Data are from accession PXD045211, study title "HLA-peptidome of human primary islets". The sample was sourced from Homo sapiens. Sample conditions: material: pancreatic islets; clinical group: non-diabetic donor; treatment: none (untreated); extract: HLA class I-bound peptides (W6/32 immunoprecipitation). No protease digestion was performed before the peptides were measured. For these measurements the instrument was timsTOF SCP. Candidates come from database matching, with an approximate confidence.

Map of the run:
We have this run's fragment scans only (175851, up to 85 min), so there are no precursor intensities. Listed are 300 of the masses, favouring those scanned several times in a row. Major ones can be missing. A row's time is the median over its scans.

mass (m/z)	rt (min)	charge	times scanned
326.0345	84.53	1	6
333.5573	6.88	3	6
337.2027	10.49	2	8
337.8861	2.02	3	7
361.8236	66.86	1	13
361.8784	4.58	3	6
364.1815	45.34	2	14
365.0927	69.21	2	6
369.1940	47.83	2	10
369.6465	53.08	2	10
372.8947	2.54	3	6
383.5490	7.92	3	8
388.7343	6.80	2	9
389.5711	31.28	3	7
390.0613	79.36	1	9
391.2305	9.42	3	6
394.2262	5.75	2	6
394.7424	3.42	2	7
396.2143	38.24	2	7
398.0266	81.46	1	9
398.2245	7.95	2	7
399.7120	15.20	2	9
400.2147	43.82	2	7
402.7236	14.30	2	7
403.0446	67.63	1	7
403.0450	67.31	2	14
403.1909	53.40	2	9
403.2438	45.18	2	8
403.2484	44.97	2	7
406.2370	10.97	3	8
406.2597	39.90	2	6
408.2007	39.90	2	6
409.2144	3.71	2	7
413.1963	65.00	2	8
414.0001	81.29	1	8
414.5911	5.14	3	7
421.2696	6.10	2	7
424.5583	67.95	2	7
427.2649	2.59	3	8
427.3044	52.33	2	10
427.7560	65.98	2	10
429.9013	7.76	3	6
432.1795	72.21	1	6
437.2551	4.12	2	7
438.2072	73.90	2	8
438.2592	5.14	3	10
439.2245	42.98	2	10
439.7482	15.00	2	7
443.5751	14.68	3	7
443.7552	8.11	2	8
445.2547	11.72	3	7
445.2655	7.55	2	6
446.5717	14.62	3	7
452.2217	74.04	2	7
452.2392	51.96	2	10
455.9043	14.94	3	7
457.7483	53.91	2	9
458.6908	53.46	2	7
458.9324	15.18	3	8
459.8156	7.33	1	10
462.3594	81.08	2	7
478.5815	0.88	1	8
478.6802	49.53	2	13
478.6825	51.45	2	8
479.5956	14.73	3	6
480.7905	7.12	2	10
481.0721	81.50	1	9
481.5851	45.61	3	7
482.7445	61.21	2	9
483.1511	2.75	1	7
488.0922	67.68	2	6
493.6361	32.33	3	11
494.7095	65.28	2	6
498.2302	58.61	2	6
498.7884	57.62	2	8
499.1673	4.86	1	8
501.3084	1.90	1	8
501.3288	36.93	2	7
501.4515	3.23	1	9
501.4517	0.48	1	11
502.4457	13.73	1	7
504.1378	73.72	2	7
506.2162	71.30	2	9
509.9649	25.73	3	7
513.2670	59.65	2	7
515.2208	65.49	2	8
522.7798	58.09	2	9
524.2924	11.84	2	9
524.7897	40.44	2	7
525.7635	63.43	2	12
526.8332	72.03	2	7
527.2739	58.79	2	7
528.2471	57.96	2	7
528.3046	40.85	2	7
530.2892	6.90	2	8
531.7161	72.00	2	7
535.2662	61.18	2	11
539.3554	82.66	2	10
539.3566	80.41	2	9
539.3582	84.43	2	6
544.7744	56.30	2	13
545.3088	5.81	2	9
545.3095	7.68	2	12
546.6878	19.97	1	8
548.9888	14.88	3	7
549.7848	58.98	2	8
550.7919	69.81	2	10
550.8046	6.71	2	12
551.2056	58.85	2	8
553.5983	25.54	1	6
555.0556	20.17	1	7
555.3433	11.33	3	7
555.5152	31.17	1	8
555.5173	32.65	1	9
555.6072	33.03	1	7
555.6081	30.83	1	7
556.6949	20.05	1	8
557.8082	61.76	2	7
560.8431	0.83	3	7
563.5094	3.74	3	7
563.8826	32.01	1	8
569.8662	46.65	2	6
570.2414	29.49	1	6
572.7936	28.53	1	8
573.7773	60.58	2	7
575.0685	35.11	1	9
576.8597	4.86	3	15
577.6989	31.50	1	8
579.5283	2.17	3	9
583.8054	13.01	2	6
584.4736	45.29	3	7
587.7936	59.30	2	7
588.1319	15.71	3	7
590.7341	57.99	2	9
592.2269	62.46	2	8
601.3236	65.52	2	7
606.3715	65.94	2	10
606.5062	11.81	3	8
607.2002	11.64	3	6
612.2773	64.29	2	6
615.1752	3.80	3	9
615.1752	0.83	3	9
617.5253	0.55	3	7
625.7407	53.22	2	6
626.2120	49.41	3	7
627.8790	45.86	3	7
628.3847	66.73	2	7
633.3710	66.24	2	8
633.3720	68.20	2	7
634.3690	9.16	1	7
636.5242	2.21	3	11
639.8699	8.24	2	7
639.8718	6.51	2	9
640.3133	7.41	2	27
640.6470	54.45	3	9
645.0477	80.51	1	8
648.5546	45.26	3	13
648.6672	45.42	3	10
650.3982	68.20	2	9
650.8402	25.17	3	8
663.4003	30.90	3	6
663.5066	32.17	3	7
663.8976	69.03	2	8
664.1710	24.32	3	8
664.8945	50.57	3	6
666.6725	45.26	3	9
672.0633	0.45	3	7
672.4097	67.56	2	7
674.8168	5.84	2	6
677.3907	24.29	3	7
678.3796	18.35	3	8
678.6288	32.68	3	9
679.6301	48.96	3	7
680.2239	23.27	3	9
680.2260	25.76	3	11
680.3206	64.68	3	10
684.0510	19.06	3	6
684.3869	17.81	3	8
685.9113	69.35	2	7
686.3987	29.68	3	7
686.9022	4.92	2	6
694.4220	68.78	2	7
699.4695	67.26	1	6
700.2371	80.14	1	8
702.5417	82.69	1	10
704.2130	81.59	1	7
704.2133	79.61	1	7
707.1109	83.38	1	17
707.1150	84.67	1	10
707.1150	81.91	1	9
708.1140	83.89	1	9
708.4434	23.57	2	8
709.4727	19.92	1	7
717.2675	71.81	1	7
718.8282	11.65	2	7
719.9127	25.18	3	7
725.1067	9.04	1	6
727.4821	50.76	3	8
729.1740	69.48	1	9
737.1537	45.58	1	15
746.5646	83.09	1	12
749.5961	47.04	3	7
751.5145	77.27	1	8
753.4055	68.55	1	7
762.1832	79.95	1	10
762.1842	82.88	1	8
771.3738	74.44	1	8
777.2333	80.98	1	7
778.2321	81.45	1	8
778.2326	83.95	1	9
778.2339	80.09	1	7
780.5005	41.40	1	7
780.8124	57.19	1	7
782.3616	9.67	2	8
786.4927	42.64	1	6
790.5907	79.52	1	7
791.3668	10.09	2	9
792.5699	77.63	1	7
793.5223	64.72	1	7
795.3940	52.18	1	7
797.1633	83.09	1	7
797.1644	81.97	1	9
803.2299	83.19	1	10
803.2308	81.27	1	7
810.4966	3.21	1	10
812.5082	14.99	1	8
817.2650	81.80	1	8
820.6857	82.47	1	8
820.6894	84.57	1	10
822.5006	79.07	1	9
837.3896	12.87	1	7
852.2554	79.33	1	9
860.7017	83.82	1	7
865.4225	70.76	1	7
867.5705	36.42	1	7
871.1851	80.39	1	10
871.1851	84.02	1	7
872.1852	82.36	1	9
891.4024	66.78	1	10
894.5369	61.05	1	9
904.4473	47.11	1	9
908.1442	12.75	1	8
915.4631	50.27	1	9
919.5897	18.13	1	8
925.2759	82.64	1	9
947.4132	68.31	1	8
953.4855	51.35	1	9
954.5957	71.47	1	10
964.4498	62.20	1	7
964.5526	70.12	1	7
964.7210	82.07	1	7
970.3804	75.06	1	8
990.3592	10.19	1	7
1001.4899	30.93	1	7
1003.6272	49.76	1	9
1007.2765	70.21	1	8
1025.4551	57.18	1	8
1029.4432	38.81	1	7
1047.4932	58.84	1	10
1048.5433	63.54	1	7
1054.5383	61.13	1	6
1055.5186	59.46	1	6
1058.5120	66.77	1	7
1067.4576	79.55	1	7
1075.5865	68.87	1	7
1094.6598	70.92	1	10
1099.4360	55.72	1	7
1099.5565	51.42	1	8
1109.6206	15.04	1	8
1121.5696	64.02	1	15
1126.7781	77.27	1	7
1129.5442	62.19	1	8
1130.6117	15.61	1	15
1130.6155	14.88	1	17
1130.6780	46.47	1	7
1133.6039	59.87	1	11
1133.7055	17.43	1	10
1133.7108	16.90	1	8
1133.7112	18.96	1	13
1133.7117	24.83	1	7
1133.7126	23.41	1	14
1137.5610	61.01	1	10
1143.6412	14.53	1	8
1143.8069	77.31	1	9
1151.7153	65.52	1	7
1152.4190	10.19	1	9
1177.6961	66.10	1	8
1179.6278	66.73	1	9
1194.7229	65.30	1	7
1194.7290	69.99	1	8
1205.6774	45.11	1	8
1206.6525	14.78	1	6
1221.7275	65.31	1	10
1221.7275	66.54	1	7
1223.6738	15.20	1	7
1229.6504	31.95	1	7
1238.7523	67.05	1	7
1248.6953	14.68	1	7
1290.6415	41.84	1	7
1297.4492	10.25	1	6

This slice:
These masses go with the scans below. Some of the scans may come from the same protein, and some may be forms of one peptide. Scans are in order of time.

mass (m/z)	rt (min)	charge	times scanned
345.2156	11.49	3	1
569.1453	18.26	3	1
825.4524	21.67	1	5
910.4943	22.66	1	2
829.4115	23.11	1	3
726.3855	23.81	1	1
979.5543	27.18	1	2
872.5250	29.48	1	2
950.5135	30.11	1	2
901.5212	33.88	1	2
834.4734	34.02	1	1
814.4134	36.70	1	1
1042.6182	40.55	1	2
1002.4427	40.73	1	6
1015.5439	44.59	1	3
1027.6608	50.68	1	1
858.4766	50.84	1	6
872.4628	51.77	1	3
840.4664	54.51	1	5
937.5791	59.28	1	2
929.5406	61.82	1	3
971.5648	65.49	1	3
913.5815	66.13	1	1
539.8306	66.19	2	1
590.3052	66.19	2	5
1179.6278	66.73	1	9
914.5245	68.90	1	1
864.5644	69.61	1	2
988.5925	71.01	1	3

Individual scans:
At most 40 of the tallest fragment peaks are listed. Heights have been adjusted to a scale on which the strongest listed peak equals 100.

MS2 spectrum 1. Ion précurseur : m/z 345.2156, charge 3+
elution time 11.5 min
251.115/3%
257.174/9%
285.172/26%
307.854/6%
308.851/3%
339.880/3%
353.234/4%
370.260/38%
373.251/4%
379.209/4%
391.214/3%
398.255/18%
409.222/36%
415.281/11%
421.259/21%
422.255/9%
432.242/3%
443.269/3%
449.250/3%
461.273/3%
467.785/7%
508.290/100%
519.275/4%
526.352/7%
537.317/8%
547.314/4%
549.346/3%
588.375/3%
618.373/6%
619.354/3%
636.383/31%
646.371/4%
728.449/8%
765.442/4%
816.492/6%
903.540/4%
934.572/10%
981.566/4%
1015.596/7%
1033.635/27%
Ranked matches:
#1 RQIKSFRV	0.85
From: Spectrin alpha chain, non-erythrocytic 1 (SPTAN1, Q13813)
Peak labels: y3 (421.259); y4 (508.290); y5 (636.383); b2 (285.172); b3 (398.255); b4 (526.352); y5-H2O (618.373); y5-NH3 (619.354); a2 (257.174); a3 (370.260); p (1033.635); internal-SFR (391.214); y3+i (422.255)

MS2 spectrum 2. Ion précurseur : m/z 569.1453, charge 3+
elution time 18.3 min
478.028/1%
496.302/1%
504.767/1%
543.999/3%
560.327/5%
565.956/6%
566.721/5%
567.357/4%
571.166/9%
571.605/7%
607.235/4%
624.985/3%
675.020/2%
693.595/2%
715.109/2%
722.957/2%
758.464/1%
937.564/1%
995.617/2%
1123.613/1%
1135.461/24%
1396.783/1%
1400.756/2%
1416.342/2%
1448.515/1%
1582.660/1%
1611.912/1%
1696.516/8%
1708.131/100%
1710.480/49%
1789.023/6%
Ranked matches: none found

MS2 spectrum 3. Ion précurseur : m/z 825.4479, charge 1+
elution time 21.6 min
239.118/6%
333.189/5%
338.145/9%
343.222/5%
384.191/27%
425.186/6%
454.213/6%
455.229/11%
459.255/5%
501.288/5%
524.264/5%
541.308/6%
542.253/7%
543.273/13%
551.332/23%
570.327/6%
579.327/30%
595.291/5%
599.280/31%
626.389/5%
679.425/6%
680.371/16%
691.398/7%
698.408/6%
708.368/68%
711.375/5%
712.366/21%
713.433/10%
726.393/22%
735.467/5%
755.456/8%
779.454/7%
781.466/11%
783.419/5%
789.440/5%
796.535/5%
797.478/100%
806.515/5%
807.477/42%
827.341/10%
Ranked matches:
#1 LLGSAHEV	0.99
From: Spectrin alpha chain, non-erythrocytic 1 (SPTAN1, Q13813)
Peak labels: y3 (384.191); y4 (455.229); y5 (542.253); y6 (599.280); y7 (712.366); b6 (579.327); b7 (708.368); a6 (551.332); a7 (680.371); internal-AHE (338.145); internal-SAHE (425.186)

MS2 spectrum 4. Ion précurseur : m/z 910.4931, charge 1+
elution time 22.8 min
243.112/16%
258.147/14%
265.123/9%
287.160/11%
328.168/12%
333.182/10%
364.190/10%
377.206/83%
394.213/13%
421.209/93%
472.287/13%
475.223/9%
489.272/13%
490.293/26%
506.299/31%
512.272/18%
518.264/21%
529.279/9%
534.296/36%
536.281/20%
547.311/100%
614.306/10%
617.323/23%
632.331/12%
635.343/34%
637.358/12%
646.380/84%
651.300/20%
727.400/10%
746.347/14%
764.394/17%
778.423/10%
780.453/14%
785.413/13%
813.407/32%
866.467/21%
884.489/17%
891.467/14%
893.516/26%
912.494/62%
Ranked matches:
#1 TYVGITEK	0.99
From: U5 small nuclear ribonucleoprotein 200 kDa helicase (SNRNP200, O75643)
Peak labels: y3 (377.206); y4 (490.293); y5 (547.311); y6 (646.380); b2 (265.123); b3 (364.190); b4 (421.209); b5 (534.296); b6 (635.343); b7 (764.394); y2-H2O (258.147); y4-H2O (472.287); b6-H2O (617.323); a5 (506.299)

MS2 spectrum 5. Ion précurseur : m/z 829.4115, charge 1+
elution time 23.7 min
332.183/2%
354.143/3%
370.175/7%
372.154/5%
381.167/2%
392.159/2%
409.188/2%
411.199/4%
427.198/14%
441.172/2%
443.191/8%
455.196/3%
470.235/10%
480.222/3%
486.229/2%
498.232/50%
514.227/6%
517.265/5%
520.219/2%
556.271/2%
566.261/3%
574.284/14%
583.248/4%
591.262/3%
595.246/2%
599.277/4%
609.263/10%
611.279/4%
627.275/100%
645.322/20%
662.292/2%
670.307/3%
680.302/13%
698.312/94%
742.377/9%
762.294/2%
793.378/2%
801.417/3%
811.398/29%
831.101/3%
Ranked matches:
#1 SPAGGGAEAL	0.99
From: Transcription intermediary factor 1-beta (TRIM28, Q13263)
Peak labels: y3 (332.183); y6 (517.265); y7 (574.284); y8 (645.322); y9 (742.377); b5 (370.175); b6 (427.198); b7 (498.232); b8 (627.275); b9 (698.312); y7-H2O (556.271); b6-H2O (409.188); b7-H2O (480.222); b8-H2O (609.263); b9-H2O (680.302); a7 (470.235); a8 (599.277); p-H2O (811.398); internal-PAGGGA (411.199)

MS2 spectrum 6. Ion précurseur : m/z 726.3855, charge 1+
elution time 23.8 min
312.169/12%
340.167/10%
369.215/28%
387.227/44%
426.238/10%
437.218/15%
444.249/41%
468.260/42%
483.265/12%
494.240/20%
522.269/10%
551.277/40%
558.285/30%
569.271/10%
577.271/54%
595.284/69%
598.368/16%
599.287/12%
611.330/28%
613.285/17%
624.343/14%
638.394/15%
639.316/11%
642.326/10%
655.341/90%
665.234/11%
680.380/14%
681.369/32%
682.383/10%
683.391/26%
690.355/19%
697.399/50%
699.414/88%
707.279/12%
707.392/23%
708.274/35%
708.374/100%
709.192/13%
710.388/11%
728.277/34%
Ranked matches:
#1 APGGGPGTL	0.99
From: Transcription intermediary factor 1-beta (TRIM28, Q13263)
Peak labels: y4 (387.227); y5 (444.249); y7 (558.285); y8 (655.341); b5 (340.167); b6 (437.218); b7 (494.240); b8 (595.284); y4-H2O (369.215); y5-H2O (426.238); y6-H2O (483.265); b8-H2O (577.271); a5 (312.169); p-H2O (708.374)

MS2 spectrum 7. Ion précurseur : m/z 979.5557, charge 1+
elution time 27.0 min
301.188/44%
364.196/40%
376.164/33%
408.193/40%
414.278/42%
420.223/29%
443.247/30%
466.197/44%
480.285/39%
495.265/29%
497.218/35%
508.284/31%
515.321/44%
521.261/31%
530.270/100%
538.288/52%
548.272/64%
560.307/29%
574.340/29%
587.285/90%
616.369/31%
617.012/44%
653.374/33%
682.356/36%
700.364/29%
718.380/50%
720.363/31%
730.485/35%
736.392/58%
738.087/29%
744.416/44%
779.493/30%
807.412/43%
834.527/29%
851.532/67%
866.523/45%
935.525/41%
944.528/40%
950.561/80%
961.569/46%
Ranked matches:
#1 YLSTTLGPK	0.99
From: Transcription factor E3 (TFE3, P19532)
Peak labels: y3 (301.188); y4 (414.278); y5 (515.321); y6 (616.369); b7 (736.392); b5-H2O (548.272); b7-H2O (718.380)

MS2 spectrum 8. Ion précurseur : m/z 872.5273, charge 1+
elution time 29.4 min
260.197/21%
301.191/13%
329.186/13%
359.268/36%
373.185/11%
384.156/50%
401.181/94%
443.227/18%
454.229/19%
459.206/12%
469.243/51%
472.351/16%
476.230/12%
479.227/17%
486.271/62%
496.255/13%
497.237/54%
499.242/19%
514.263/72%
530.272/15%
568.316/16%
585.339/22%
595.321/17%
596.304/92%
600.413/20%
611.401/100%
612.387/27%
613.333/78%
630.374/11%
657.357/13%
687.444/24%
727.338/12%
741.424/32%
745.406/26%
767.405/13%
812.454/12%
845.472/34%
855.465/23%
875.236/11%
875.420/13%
Ranked matches:
#1 ANSGAIVKL	0.40
#2 RDELVKL	0.40
#3 GQTNLVKL	0.15
Different peptides fit this precursor.
From: Spectrin alpha chain, non-erythrocytic 1 (SPTAN1, Q13813), if the peptide is right
Peak labels for the first candidate: y2 (260.197); y3 (359.268); y4 (472.351); y6 (600.413); y7 (687.444); b5 (401.181); b6 (514.263); b7 (613.333); b8 (741.424); b5-NH3 (384.156); b6-H2O (496.255); b6-NH3 (497.237); b7-H2O (595.321); b7-NH3 (596.304); a5 (373.185); a6 (486.271); a7 (585.339); internal-SGAI (329.186)

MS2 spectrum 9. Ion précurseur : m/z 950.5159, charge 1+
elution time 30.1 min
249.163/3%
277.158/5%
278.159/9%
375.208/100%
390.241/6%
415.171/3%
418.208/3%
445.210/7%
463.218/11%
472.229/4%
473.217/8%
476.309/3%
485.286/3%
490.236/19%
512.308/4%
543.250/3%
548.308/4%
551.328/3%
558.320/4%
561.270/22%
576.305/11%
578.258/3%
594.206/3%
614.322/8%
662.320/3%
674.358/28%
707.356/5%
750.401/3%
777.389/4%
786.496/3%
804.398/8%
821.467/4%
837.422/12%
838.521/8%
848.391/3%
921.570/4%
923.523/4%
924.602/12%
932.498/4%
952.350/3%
Ranked matches:
#1 LYLADPMK	0.99
From: Signal recognition particle 9 kDa protein (SRP9, P49458)
Peak labels: y3 (375.208); y4 (490.236); y5 (561.270); y6 (674.358); y7 (837.422); b2 (277.158); b3 (390.241); b5 (576.305); b7 (804.398); y4-H2O (472.229); a2 (249.163); a5 (548.308); p-H2O (932.498); internal-ADPM (415.171); internal-YLAD (463.218)

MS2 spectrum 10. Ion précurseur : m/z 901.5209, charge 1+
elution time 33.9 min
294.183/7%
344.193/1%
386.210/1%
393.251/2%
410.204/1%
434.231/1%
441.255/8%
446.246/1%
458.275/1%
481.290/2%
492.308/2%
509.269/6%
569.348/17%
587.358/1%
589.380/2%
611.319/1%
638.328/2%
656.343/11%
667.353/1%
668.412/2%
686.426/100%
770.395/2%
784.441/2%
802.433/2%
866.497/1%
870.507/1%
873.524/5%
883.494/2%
Ranked matches:
#1 SQPPVFKV	0.99
From: Transcription intermediary factor 1-beta (TRIM28, Q13263)
Peak labels: y3 (393.251); y5 (589.380); y6 (686.426); b4 (410.204); b5 (509.269); b6 (656.343); b7 (784.441); b6-H2O (638.328); p-H2O (883.494); internal-PPV (294.183); internal-PVF (344.193); internal-PPVF (441.255); internal-PPVFK (569.348)

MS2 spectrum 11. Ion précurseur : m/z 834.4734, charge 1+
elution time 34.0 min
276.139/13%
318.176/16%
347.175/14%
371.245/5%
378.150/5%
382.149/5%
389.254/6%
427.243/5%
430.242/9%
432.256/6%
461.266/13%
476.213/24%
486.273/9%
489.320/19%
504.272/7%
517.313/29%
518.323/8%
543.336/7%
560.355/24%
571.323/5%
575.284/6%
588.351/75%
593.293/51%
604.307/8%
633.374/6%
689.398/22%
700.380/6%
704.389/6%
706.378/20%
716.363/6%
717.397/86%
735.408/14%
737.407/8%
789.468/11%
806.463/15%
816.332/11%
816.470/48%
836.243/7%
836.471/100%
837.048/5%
Ranked matches:
#1 KLFGAAEV	0.95
From: Spectrin alpha chain, non-erythrocytic 1 (SPTAN1, Q13813)
Peak labels: y6 (593.293); y7 (706.378); b3 (389.254); b5 (517.313); b6 (588.351); b7 (717.397); y6-H2O (575.284); b6-NH3 (571.323); a5 (489.320); a6 (560.355); a7 (689.398); p-H2O (816.470); internal-FGA (276.139); internal-LFG (318.176); internal-FGAA (347.175); b5+i (518.323)

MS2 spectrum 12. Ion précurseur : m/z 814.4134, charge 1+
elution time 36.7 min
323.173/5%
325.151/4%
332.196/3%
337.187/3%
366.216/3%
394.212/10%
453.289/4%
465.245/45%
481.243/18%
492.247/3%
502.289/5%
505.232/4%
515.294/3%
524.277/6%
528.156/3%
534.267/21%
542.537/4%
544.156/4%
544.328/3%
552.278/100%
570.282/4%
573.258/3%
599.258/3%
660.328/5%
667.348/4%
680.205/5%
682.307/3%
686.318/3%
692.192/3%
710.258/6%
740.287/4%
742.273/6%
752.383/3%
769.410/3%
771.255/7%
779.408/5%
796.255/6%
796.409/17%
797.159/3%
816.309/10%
Ranked matches:
#1 GPPAAASPF	0.90
From: Inter-alpha-trypsin inhibitor heavy chain H4 (ITIH4, Q3T052, Bos taurus), a common contaminant
Peak labels: y5 (492.247); y7 (660.328); b4 (323.173); b5 (394.212); b6 (465.245); b7 (552.278); b7-H2O (534.267); a5 (366.216); a7 (524.277); p-H2O (796.409); internal-PPAA (337.187)

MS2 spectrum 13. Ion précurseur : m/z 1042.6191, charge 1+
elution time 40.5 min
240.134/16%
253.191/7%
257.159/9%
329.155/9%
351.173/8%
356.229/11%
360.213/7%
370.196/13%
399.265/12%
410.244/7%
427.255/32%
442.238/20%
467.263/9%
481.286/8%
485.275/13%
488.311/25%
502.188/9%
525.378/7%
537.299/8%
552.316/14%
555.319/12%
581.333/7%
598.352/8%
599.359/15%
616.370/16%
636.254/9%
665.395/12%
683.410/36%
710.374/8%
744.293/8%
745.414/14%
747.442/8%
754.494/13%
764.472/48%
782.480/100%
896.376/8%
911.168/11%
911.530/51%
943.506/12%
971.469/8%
Ranked matches:
#1 ALIEQKVEL	0.99
From: RILP-like protein 1 (RILPL1, Q5EBL4)
Peak labels: y3 (360.213); y4 (488.311); y5 (616.370); y6 (745.414); b4 (427.255); b5 (555.319); b6 (683.410); b7 (782.480); b8 (911.530); y5-H2O (598.352); b5-H2O (537.299); b6-H2O (665.395); b7-H2O (764.472); a4 (399.265); a7 (754.494); internal-QK (257.159); internal-QKV (356.229); internal-EQKV (485.275)

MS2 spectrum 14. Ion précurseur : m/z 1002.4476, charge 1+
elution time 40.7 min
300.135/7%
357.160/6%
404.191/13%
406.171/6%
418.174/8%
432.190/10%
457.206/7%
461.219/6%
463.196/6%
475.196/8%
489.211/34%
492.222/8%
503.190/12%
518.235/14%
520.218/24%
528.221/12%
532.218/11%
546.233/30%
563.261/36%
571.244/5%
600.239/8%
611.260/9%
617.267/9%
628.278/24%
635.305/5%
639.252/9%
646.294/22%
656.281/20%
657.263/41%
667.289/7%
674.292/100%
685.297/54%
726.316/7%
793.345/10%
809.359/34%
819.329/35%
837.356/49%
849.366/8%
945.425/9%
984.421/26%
Ranked matches:
#1 GPYGGGGQYF	0.99
From: Heterogeneous nuclear ribonucleoprotein A1 (HNRNPA1, P09651) (or a close relative)
Peak labels: y3 (457.206); y6 (628.278); y7 (685.297); b5 (432.190); b6 (489.211); b7 (546.233); b8 (674.292); b9 (837.356); b7-H2O (528.221); b8-H2O (656.281); b8-NH3 (657.263); a5 (404.191); a6 (461.219); a7 (518.235); a8 (646.294); a9 (809.359); p-H2O (984.421); internal-GGGQ (300.135); internal-GGQY (406.171)

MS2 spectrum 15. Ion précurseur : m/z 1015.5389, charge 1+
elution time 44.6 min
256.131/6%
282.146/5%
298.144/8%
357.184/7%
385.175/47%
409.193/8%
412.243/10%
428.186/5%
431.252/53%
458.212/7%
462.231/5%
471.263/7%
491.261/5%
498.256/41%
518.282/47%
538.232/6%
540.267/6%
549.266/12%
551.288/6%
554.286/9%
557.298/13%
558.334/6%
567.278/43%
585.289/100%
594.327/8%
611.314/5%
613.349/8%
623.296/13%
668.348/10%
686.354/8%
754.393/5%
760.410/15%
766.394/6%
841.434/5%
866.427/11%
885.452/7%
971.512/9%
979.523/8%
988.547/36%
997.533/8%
Ranked matches:
#1 SPAELSPTTL	0.90
From: Mothers against decapentaplegic homolog 2 (SMAD2, Q15796)
Peak labels: y4 (431.252); y5 (518.282); y7 (760.410); b3 (256.131); b4 (385.175); b5 (498.256); b6 (585.289); y6-H2O (613.349); b6-H2O (567.278); b9-H2O (866.427); a6 (557.298); p-H2O (997.533); internal-PAE (298.144)

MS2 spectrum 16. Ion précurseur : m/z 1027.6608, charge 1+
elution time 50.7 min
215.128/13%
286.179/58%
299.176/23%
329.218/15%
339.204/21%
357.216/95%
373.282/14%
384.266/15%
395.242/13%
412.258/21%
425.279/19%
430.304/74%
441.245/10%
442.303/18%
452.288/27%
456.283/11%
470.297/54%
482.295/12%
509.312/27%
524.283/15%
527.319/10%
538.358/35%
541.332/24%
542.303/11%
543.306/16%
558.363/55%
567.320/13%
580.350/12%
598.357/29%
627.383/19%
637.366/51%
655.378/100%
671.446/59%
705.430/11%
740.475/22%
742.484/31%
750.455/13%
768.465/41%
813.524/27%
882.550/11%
Ranked matches:
#1 TLAAIQGLLK	0.99
From: Spectrin alpha chain, non-erythrocytic 1 (SPTAN1, Q13813)
Peak labels: y3 (373.282); y4 (430.304); y5 (558.363); y6 (671.446); y7 (742.484); y8 (813.524); b3 (286.179); b4 (357.216); b5 (470.297); b6 (598.357); b7 (655.378); b8 (768.465); y5-NH3 (541.332); b5-H2O (452.288); b6-H2O (580.350); b7-H2O (637.366); b8-H2O (750.455); a4 (329.218); a5 (442.303); a7 (627.383); a8 (740.475); internal-IQG (299.176); internal-IQGL (412.258)

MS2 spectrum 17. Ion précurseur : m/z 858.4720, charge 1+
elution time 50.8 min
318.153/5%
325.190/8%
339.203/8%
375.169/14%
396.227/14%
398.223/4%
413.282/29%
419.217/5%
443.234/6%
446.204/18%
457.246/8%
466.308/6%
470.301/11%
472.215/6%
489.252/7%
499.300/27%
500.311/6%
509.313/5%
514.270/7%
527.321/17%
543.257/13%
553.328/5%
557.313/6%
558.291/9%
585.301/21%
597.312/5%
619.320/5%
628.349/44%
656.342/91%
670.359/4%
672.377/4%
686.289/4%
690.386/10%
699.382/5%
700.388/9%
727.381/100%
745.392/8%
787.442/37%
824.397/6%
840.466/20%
Ranked matches:
#1 APYGGPIAL	0.99
From: Vacuolar protein sorting-associated protein 16 homolog (VPS16, Q9H269)
Peak labels: y4 (413.282); y5 (470.301); y6 (527.321); y7 (690.386); y8 (787.442); b5 (446.204); b6 (543.257); b7 (656.342); b8 (727.381); a7 (628.349); a8 (699.382); p-H2O (840.466); internal-GGPI (325.190); internal-GPIA (339.203); internal-PYGG (375.169); internal-PYGGP (472.215); internal-PYGGPI (585.301)

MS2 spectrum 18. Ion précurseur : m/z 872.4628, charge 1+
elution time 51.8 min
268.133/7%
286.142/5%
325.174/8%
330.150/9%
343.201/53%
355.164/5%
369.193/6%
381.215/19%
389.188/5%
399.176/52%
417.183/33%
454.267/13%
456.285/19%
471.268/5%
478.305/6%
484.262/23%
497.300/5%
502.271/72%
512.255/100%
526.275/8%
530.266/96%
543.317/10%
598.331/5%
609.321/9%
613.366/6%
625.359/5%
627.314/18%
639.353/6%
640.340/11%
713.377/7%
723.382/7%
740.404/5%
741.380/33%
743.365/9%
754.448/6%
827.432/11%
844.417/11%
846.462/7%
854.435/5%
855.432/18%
Ranked matches:
#1 MPTSLPNL	0.99
From: Neurogenic locus notch homolog protein 2 (NOTCH2, Q04721)
Peak labels: y3 (343.201); y4 (456.285); y5 (543.317); b3 (330.150); b4 (417.183); b5 (530.266); b6 (627.314); b4-H2O (399.176); b5-H2O (512.255); a4 (389.188); a5 (502.271); p-NH3 (855.432); internal-PTS-H2O (268.133); internal-PTS (286.142)

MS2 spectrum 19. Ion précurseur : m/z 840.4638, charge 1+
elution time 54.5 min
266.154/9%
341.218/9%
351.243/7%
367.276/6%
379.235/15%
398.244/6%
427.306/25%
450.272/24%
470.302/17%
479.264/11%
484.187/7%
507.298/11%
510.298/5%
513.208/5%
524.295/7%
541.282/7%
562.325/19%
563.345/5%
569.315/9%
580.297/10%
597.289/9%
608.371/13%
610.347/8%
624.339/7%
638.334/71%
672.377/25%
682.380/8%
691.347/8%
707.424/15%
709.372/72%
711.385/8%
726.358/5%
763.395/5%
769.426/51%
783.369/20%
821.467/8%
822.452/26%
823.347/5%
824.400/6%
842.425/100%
Ranked matches:
#1 APPLAGMAI	0.99
From: Transcription intermediary factor 1-beta (TRIM28, Q13263)
Peak labels: y7 (672.377); y8 (769.426); b3 (266.154); b4 (379.235); b5 (450.272); b6 (507.298); b7 (638.334); b8 (709.372); a4 (351.243); a7 (610.347); p-H2O (822.452); internal-PLAGMA (541.282)

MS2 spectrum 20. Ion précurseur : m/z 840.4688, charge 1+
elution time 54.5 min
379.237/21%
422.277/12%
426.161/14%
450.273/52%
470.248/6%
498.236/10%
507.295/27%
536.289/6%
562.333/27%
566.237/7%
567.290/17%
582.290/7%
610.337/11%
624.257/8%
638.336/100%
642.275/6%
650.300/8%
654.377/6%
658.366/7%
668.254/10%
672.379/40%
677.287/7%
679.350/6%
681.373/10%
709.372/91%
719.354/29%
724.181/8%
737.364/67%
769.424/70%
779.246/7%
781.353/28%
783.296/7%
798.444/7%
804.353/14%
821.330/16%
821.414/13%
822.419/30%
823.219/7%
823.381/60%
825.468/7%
The same precursor as scan 19 and at about the same time. Shared peaks include that scan's b4, b5, b6, b7, b8, y7 and y8.
Ranked matches:
#1 APPLAGMAI	0.99
From: Transcription intermediary factor 1-beta (TRIM28, Q13263)
Peak labels: y7 (672.379); y8 (769.424); b4 (379.237); b5 (450.273); b6 (507.295); b7 (638.336); b8 (709.372); a5 (422.277); a7 (610.337); a8 (681.373); internal-PLAGM (470.248); internal-PPLAGM (567.290)

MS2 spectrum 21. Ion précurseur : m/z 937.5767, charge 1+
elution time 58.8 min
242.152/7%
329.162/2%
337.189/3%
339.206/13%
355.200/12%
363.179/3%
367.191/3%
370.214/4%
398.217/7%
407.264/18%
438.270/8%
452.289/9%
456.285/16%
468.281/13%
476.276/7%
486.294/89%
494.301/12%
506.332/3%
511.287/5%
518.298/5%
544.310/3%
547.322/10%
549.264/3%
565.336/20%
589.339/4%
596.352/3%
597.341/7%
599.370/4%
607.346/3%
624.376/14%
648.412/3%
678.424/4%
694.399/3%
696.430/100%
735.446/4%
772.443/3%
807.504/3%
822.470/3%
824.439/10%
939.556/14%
Ranked matches:
#1 LQPLPVSAL	0.99
From: U5 small nuclear ribonucleoprotein 200 kDa helicase (SNRNP200, O75643)
Peak labels: y5 (486.294); y6 (599.370); y7 (696.430); b2 (242.152); b3 (339.206); b4 (452.289); b6 (648.412); b7 (735.446); y5-H2O (468.281); y7-H2O (678.424); internal-PVSA (355.200); internal-PLPV (407.264); internal-PLPVS (494.301); internal-PLPVSA (565.336)

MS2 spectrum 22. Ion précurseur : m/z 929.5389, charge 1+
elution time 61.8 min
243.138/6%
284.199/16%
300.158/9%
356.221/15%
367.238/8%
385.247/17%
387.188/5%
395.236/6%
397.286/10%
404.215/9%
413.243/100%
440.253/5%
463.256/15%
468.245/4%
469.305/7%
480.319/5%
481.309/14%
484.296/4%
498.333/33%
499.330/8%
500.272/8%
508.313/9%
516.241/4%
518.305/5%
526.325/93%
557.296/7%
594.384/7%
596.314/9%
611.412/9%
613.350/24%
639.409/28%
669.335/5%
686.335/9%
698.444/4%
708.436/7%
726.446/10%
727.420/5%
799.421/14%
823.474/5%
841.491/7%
Ranked matches:
#1 GLIEIISNA	0.98
From: U5 small nuclear ribonucleoprotein 200 kDa helicase (SNRNP200, O75643)
Peak labels: y4 (404.215); b3 (284.199); b4 (413.243); b5 (526.325); b6 (639.409); b7 (726.446); y4-NH3 (387.188); y5-NH3 (500.272); b4-H2O (395.236); b5-H2O (508.313); b7-H2O (708.436); b8-NH3 (823.474); a4 (385.247); a5 (498.333); a6 (611.412); a7 (698.444); internal-IE (243.138); internal-LIE (356.221); internal-LIEI (469.305); a5+i (499.330)

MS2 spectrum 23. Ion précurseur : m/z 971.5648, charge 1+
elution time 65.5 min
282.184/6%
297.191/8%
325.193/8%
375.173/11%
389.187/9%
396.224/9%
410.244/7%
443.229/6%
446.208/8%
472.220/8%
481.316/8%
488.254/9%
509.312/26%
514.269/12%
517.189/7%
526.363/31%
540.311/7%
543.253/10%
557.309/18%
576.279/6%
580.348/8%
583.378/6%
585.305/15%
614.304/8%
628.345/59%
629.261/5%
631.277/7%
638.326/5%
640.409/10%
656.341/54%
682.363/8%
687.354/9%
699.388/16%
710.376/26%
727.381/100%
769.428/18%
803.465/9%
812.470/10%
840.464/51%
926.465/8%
Compared with scan 17, the neutral mass is about 113.09 Da heavier. The peaks in common include scan 17's b5, b6, b7 and b8. Moved by the same mass: that scan's y4 to 526.363 (y5 here), y6 to 640.409 (y7 here), y7 to 803.465 (y8 here).
Ranked matches:
#1 APYGGPIALL	0.99
From: Vacuolar protein sorting-associated protein 16 homolog (VPS16, Q9H269)
Peak labels: y5 (526.363); y6 (583.378); y7 (640.409); y8 (803.465); b4 (389.187); b5 (446.208); b6 (543.253); b7 (656.341); b8 (727.381); b9 (840.464); b7-H2O (638.326); a7 (628.345); a8 (699.388); a9 (812.470); internal-PIA (282.184); internal-GGPI (325.193); internal-PYGG (375.173); internal-PYGGP (472.220); internal-PYGGPI (585.305)

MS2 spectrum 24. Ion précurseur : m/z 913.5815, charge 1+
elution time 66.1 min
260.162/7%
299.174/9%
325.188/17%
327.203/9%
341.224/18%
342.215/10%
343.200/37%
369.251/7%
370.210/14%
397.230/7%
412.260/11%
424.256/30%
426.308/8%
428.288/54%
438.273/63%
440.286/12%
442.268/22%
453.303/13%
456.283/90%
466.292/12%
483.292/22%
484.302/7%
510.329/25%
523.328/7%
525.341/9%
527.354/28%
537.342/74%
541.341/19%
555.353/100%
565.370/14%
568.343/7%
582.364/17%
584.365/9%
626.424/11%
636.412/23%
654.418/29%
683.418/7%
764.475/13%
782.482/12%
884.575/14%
Ranked matches:
#1 TLAGLVVQL	0.99
From: SWI/SNF complex subunit SMARCC1 (SMARCC1, Q92922)
Peak labels: y2 (260.162); b4 (343.200); b5 (456.283); b6 (555.353); b7 (654.418); b8 (782.482); y3-H2O (341.224); y4-H2O (440.286); b4-H2O (325.188); b5-H2O (438.273); b6-H2O (537.342); b7-H2O (636.412); b8-H2O (764.475); a5 (428.288); a6 (527.354); a7 (626.424); internal-VVQ (327.203); internal-GLVV (369.251)

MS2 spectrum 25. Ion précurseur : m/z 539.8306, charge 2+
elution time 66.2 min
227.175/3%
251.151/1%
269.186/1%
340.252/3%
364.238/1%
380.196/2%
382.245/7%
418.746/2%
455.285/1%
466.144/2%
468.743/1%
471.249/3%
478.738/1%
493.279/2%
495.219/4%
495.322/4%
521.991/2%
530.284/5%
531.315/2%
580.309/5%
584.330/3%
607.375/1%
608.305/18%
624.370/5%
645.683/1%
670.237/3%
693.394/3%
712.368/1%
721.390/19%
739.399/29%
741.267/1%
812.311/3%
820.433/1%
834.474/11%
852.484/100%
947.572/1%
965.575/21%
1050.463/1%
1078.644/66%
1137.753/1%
Ranked matches:
#1 IILDEIHLL	0.90
#2 LIIDEIHLL	0.05
The I/L forms fit the peaks equally well.
From: U5 small nuclear ribonucleoprotein 200 kDa helicase (SNRNP200, O75643) (or a close relative)
Peak labels for the first candidate: y3 (382.245); y4 (495.322); y5 (624.370); y6 (739.399); y7 (852.484); y8 (965.575); b2 (227.175); b4 (455.285); b5 (584.330); b7 (834.474); b8 (947.572); y3-H2O (364.238); y6-H2O (721.390); p-NH3^2 (531.315); p (1078.644); internal-IH (251.151); internal-EIH (380.196); internal-ILDE (471.249); internal-EIHL (493.279); internal-DEIH (495.219)

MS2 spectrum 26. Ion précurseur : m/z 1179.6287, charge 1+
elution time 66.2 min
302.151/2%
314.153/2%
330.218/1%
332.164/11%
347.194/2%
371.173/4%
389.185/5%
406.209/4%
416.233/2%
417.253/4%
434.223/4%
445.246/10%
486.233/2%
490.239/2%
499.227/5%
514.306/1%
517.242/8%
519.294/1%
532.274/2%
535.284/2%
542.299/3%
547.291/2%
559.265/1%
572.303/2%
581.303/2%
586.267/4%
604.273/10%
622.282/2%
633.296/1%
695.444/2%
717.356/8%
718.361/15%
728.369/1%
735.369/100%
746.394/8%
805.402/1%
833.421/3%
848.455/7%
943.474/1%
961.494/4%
Ranked matches:
#1 SPFLPGFSQSL	0.99
From: DNA damage-inducible transcript 4 protein (DDIT4, Q9NX09)
Peak labels: y3 (347.194); y4 (434.223); y5 (581.303); y7 (735.369); y8 (848.455); b3 (332.164); b4 (445.246); b5 (542.299); b7 (746.394); b8 (833.421); b9 (961.494); y7-H2O (717.356); b7-H2O (728.369); b9-H2O (943.474); a4 (417.253); a5 (514.306); internal-PGF (302.151); internal-PGFS (389.185); internal-PGFSQ (517.242); internal-PGFSQS (604.273)

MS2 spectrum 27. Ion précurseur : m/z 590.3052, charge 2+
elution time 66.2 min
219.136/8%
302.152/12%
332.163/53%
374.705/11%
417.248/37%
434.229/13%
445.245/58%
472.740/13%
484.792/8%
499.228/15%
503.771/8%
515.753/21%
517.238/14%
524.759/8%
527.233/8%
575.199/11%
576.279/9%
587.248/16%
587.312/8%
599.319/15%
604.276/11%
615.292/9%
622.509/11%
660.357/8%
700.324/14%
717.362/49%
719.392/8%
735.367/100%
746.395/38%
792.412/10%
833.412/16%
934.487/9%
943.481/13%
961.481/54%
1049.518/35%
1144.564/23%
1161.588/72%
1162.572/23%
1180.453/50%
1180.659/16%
The same neutral mass as scan 26, in a different charge state and at about the same time. Recurring here: scan 26's b3, b4, b7, b8, b9, y4 and y7.
Ranked matches:
#1 SPFLPGFSQSL	0.99
From: DNA damage-inducible transcript 4 protein (DDIT4, Q9NX09)
Peak labels: y2 (219.136); y4 (434.229); y7 (735.367); b3 (332.163); b4 (445.245); b6 (599.319); b7 (746.395); b8 (833.412); b9 (961.481); y7-H2O (717.362); b9-H2O (943.481); a4 (417.248); internal-PGF (302.152); internal-PGFSQ (517.238); internal-PGFSQS (604.276)

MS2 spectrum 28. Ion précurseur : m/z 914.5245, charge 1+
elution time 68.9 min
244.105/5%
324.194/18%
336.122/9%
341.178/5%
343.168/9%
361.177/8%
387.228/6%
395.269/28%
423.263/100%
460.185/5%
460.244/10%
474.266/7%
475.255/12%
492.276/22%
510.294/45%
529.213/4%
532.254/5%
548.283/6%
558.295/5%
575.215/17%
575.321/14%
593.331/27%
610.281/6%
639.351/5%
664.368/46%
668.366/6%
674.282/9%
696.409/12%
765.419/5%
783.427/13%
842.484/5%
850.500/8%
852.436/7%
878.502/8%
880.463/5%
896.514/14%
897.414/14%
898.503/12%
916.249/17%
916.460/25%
Ranked matches:
#1 [-17.0265]-QVLVSTATL	0.90
From: U5 small nuclear ribonucleoprotein 200 kDa helicase (SNRNP200, O75643)
Peak labels: y5 (492.276); b3 (324.194); b4 (423.263); b5 (510.294); b8 (783.427); y4-H2O (387.228); y5-H2O (474.266); b6-H2O (593.331); b7-H2O (664.368); b8-H2O (765.419); a4 (395.269); p-H2O (896.514); internal-STAT (361.177)

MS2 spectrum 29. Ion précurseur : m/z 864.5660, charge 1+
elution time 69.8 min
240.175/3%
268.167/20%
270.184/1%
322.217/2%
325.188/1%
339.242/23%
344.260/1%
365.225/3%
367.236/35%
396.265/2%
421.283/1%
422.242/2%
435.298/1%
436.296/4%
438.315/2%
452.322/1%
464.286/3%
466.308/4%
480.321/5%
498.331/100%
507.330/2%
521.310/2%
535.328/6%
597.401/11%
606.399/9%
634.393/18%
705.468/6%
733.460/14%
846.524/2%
Ranked matches:
#1 GPLVPGLVL	0.99
From: ATP-dependent RNA helicase DDX51 (DDX51, Q8N8A6)
Peak labels: y3 (344.260); y5 (498.331); y6 (597.401); b3 (268.167); b4 (367.236); b5 (464.286); b6 (521.310); b7 (634.393); b8 (733.460); a3 (240.175); a4 (339.242); a5 (436.296); a7 (606.399); a8 (705.468); internal-GLV (270.184)

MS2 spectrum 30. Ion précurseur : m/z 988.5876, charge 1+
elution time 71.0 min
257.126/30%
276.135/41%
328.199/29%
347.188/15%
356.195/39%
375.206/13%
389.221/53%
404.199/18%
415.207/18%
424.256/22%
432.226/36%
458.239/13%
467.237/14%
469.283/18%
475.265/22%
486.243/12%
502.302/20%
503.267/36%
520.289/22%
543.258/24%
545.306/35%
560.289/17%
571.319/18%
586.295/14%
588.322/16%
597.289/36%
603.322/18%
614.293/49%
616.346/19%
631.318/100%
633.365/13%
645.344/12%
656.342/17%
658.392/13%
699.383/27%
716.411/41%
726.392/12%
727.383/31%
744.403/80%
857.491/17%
Ranked matches:
#1 AQGVFQILI	0.95
From: Neurogenic locus notch homolog protein 2 (NOTCH2, Q04721) (or a close relative)
Peak labels: b3 (257.126); b4 (356.195); b5 (503.267); b6 (631.318); b7 (744.403); b8 (857.491); b5-NH3 (486.243); b6-NH3 (614.293); b7-H2O (726.392); b7-NH3 (727.383); a4 (328.199); a5 (475.265); a6 (603.322); a7 (716.411); internal-VFQ (375.206); internal-FQI (389.221); internal-QGVF (432.226); internal-FQIL (502.302)

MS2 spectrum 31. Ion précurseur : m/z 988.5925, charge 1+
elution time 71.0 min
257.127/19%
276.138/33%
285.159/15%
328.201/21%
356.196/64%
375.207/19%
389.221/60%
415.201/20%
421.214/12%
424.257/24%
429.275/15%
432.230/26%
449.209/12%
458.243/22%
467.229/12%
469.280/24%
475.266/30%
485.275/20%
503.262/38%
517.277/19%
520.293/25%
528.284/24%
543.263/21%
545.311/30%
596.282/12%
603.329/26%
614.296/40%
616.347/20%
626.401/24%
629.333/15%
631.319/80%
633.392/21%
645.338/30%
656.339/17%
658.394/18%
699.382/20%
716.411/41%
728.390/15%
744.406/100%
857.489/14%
Same precursor as scan 30 and at about the same time. The peaks in common include scan 30's b3, b4, b5, b6, b7 and b8.
Ranked matches:
#1 AQGVFQILI	0.99
From: Neurogenic locus notch homolog protein 2 (NOTCH2, Q04721) (or a close relative)
Peak labels: y5 (633.392); b3 (257.127); b4 (356.196); b5 (503.262); b6 (631.319); b7 (744.406); b8 (857.489); b6-NH3 (614.296); a4 (328.201); a5 (475.266); a6 (603.329); a7 (716.411); internal-QGV (285.159); internal-VFQ (375.207); internal-FQI (389.221); internal-QGVF (432.230)

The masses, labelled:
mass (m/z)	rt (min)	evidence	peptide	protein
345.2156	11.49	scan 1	RQIKSFRV	SPTAN1
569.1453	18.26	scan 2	unassigned	-
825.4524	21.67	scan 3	LLGSAHEV	SPTAN1
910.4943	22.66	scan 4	TYVGITEK	SNRNP200
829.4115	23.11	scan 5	SPAGGGAEAL	TRIM28
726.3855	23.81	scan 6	APGGGPGTL	TRIM28
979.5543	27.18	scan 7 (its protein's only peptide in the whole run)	YLSTTLGPK	TFE3 (rests on one peptide)
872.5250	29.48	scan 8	ANSGAIVKL (only a guess)	SPTAN1, if the peptide is right
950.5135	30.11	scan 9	LYLADPMK	SRP9
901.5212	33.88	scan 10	SQPPVFKV	TRIM28
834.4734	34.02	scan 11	KLFGAAEV	SPTAN1
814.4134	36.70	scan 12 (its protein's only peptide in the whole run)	GPPAAASPF	ITIH4 of Bos taurus, a contaminant (rests on one peptide)
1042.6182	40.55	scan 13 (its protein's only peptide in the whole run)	ALIEQKVEL	RILPL1 (rests on one peptide)
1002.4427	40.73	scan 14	GPYGGGGQYF	HNRNPA1 (or a close relative)
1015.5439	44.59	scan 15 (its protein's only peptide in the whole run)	SPAELSPTTL	SMAD2 (rests on one peptide)
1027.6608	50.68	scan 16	TLAAIQGLLK	SPTAN1
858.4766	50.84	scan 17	APYGGPIAL	VPS16
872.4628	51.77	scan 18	MPTSLPNL	NOTCH2
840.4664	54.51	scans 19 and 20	APPLAGMAI	TRIM28
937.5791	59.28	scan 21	LQPLPVSAL	SNRNP200
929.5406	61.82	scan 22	GLIEIISNA	SNRNP200
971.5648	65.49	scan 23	APYGGPIALL	VPS16
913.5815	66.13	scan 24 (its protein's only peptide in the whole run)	TLAGLVVQL	SMARCC1 (rests on one peptide)
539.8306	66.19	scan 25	IILDEIHLL	SNRNP200 (or a close relative)
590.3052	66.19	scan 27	SPFLPGFSQSL	DDIT4
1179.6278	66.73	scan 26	SPFLPGFSQSL	DDIT4
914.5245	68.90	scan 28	[-17.0265]-QVLVSTATL	SNRNP200
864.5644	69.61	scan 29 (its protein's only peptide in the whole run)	GPLVPGLVL	DDX51 (rests on one peptide)
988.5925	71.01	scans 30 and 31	AQGVFQILI	NOTCH2 (or a close relative)

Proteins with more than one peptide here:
- Scans 1, 3, 11 and 16: 4 peptides of Spectrin alpha chain, non-erythrocytic 1 (SPTAN1, Q13813). These scans cover residues 250-257, 1228-1235, 1901-1910 and 2155-2162 of its 2472 residues. Scan 8 may belong here too.
- Scans 4, 21, 22, 25 and 28: 5 peptides of U5 small nuclear ribonucleoprotein 200 kDa helicase (SNRNP200, O75643). These scans cover residues 612-620, 688-695, 807-815, 1304-1312 and 1844-1852 of its 2136 residues. 1 of the peptides could also come from a close relative.
- Scans 5, 6, 10, 19 and 20: 4 peptides of Transcription intermediary factor 1-beta (TRIM28, Q13263). These scans cover residues 50-59, 501-508, 544-552 and 613-621 of its 835 residues.
- Scans 17 and 23: 2 peptides of Vacuolar protein sorting-associated protein 16 homolog (VPS16, Q9H269). These scans cover residues 41-50 of its 839 residues.
- Scans 18, 30 and 31: 2 peptides of Neurogenic locus notch homolog protein 2 (NOTCH2, Q04721). These scans cover residues 1922-1930 and 2112-2119 of its 2471 residues. 1 of the peptides could also come from a close relative.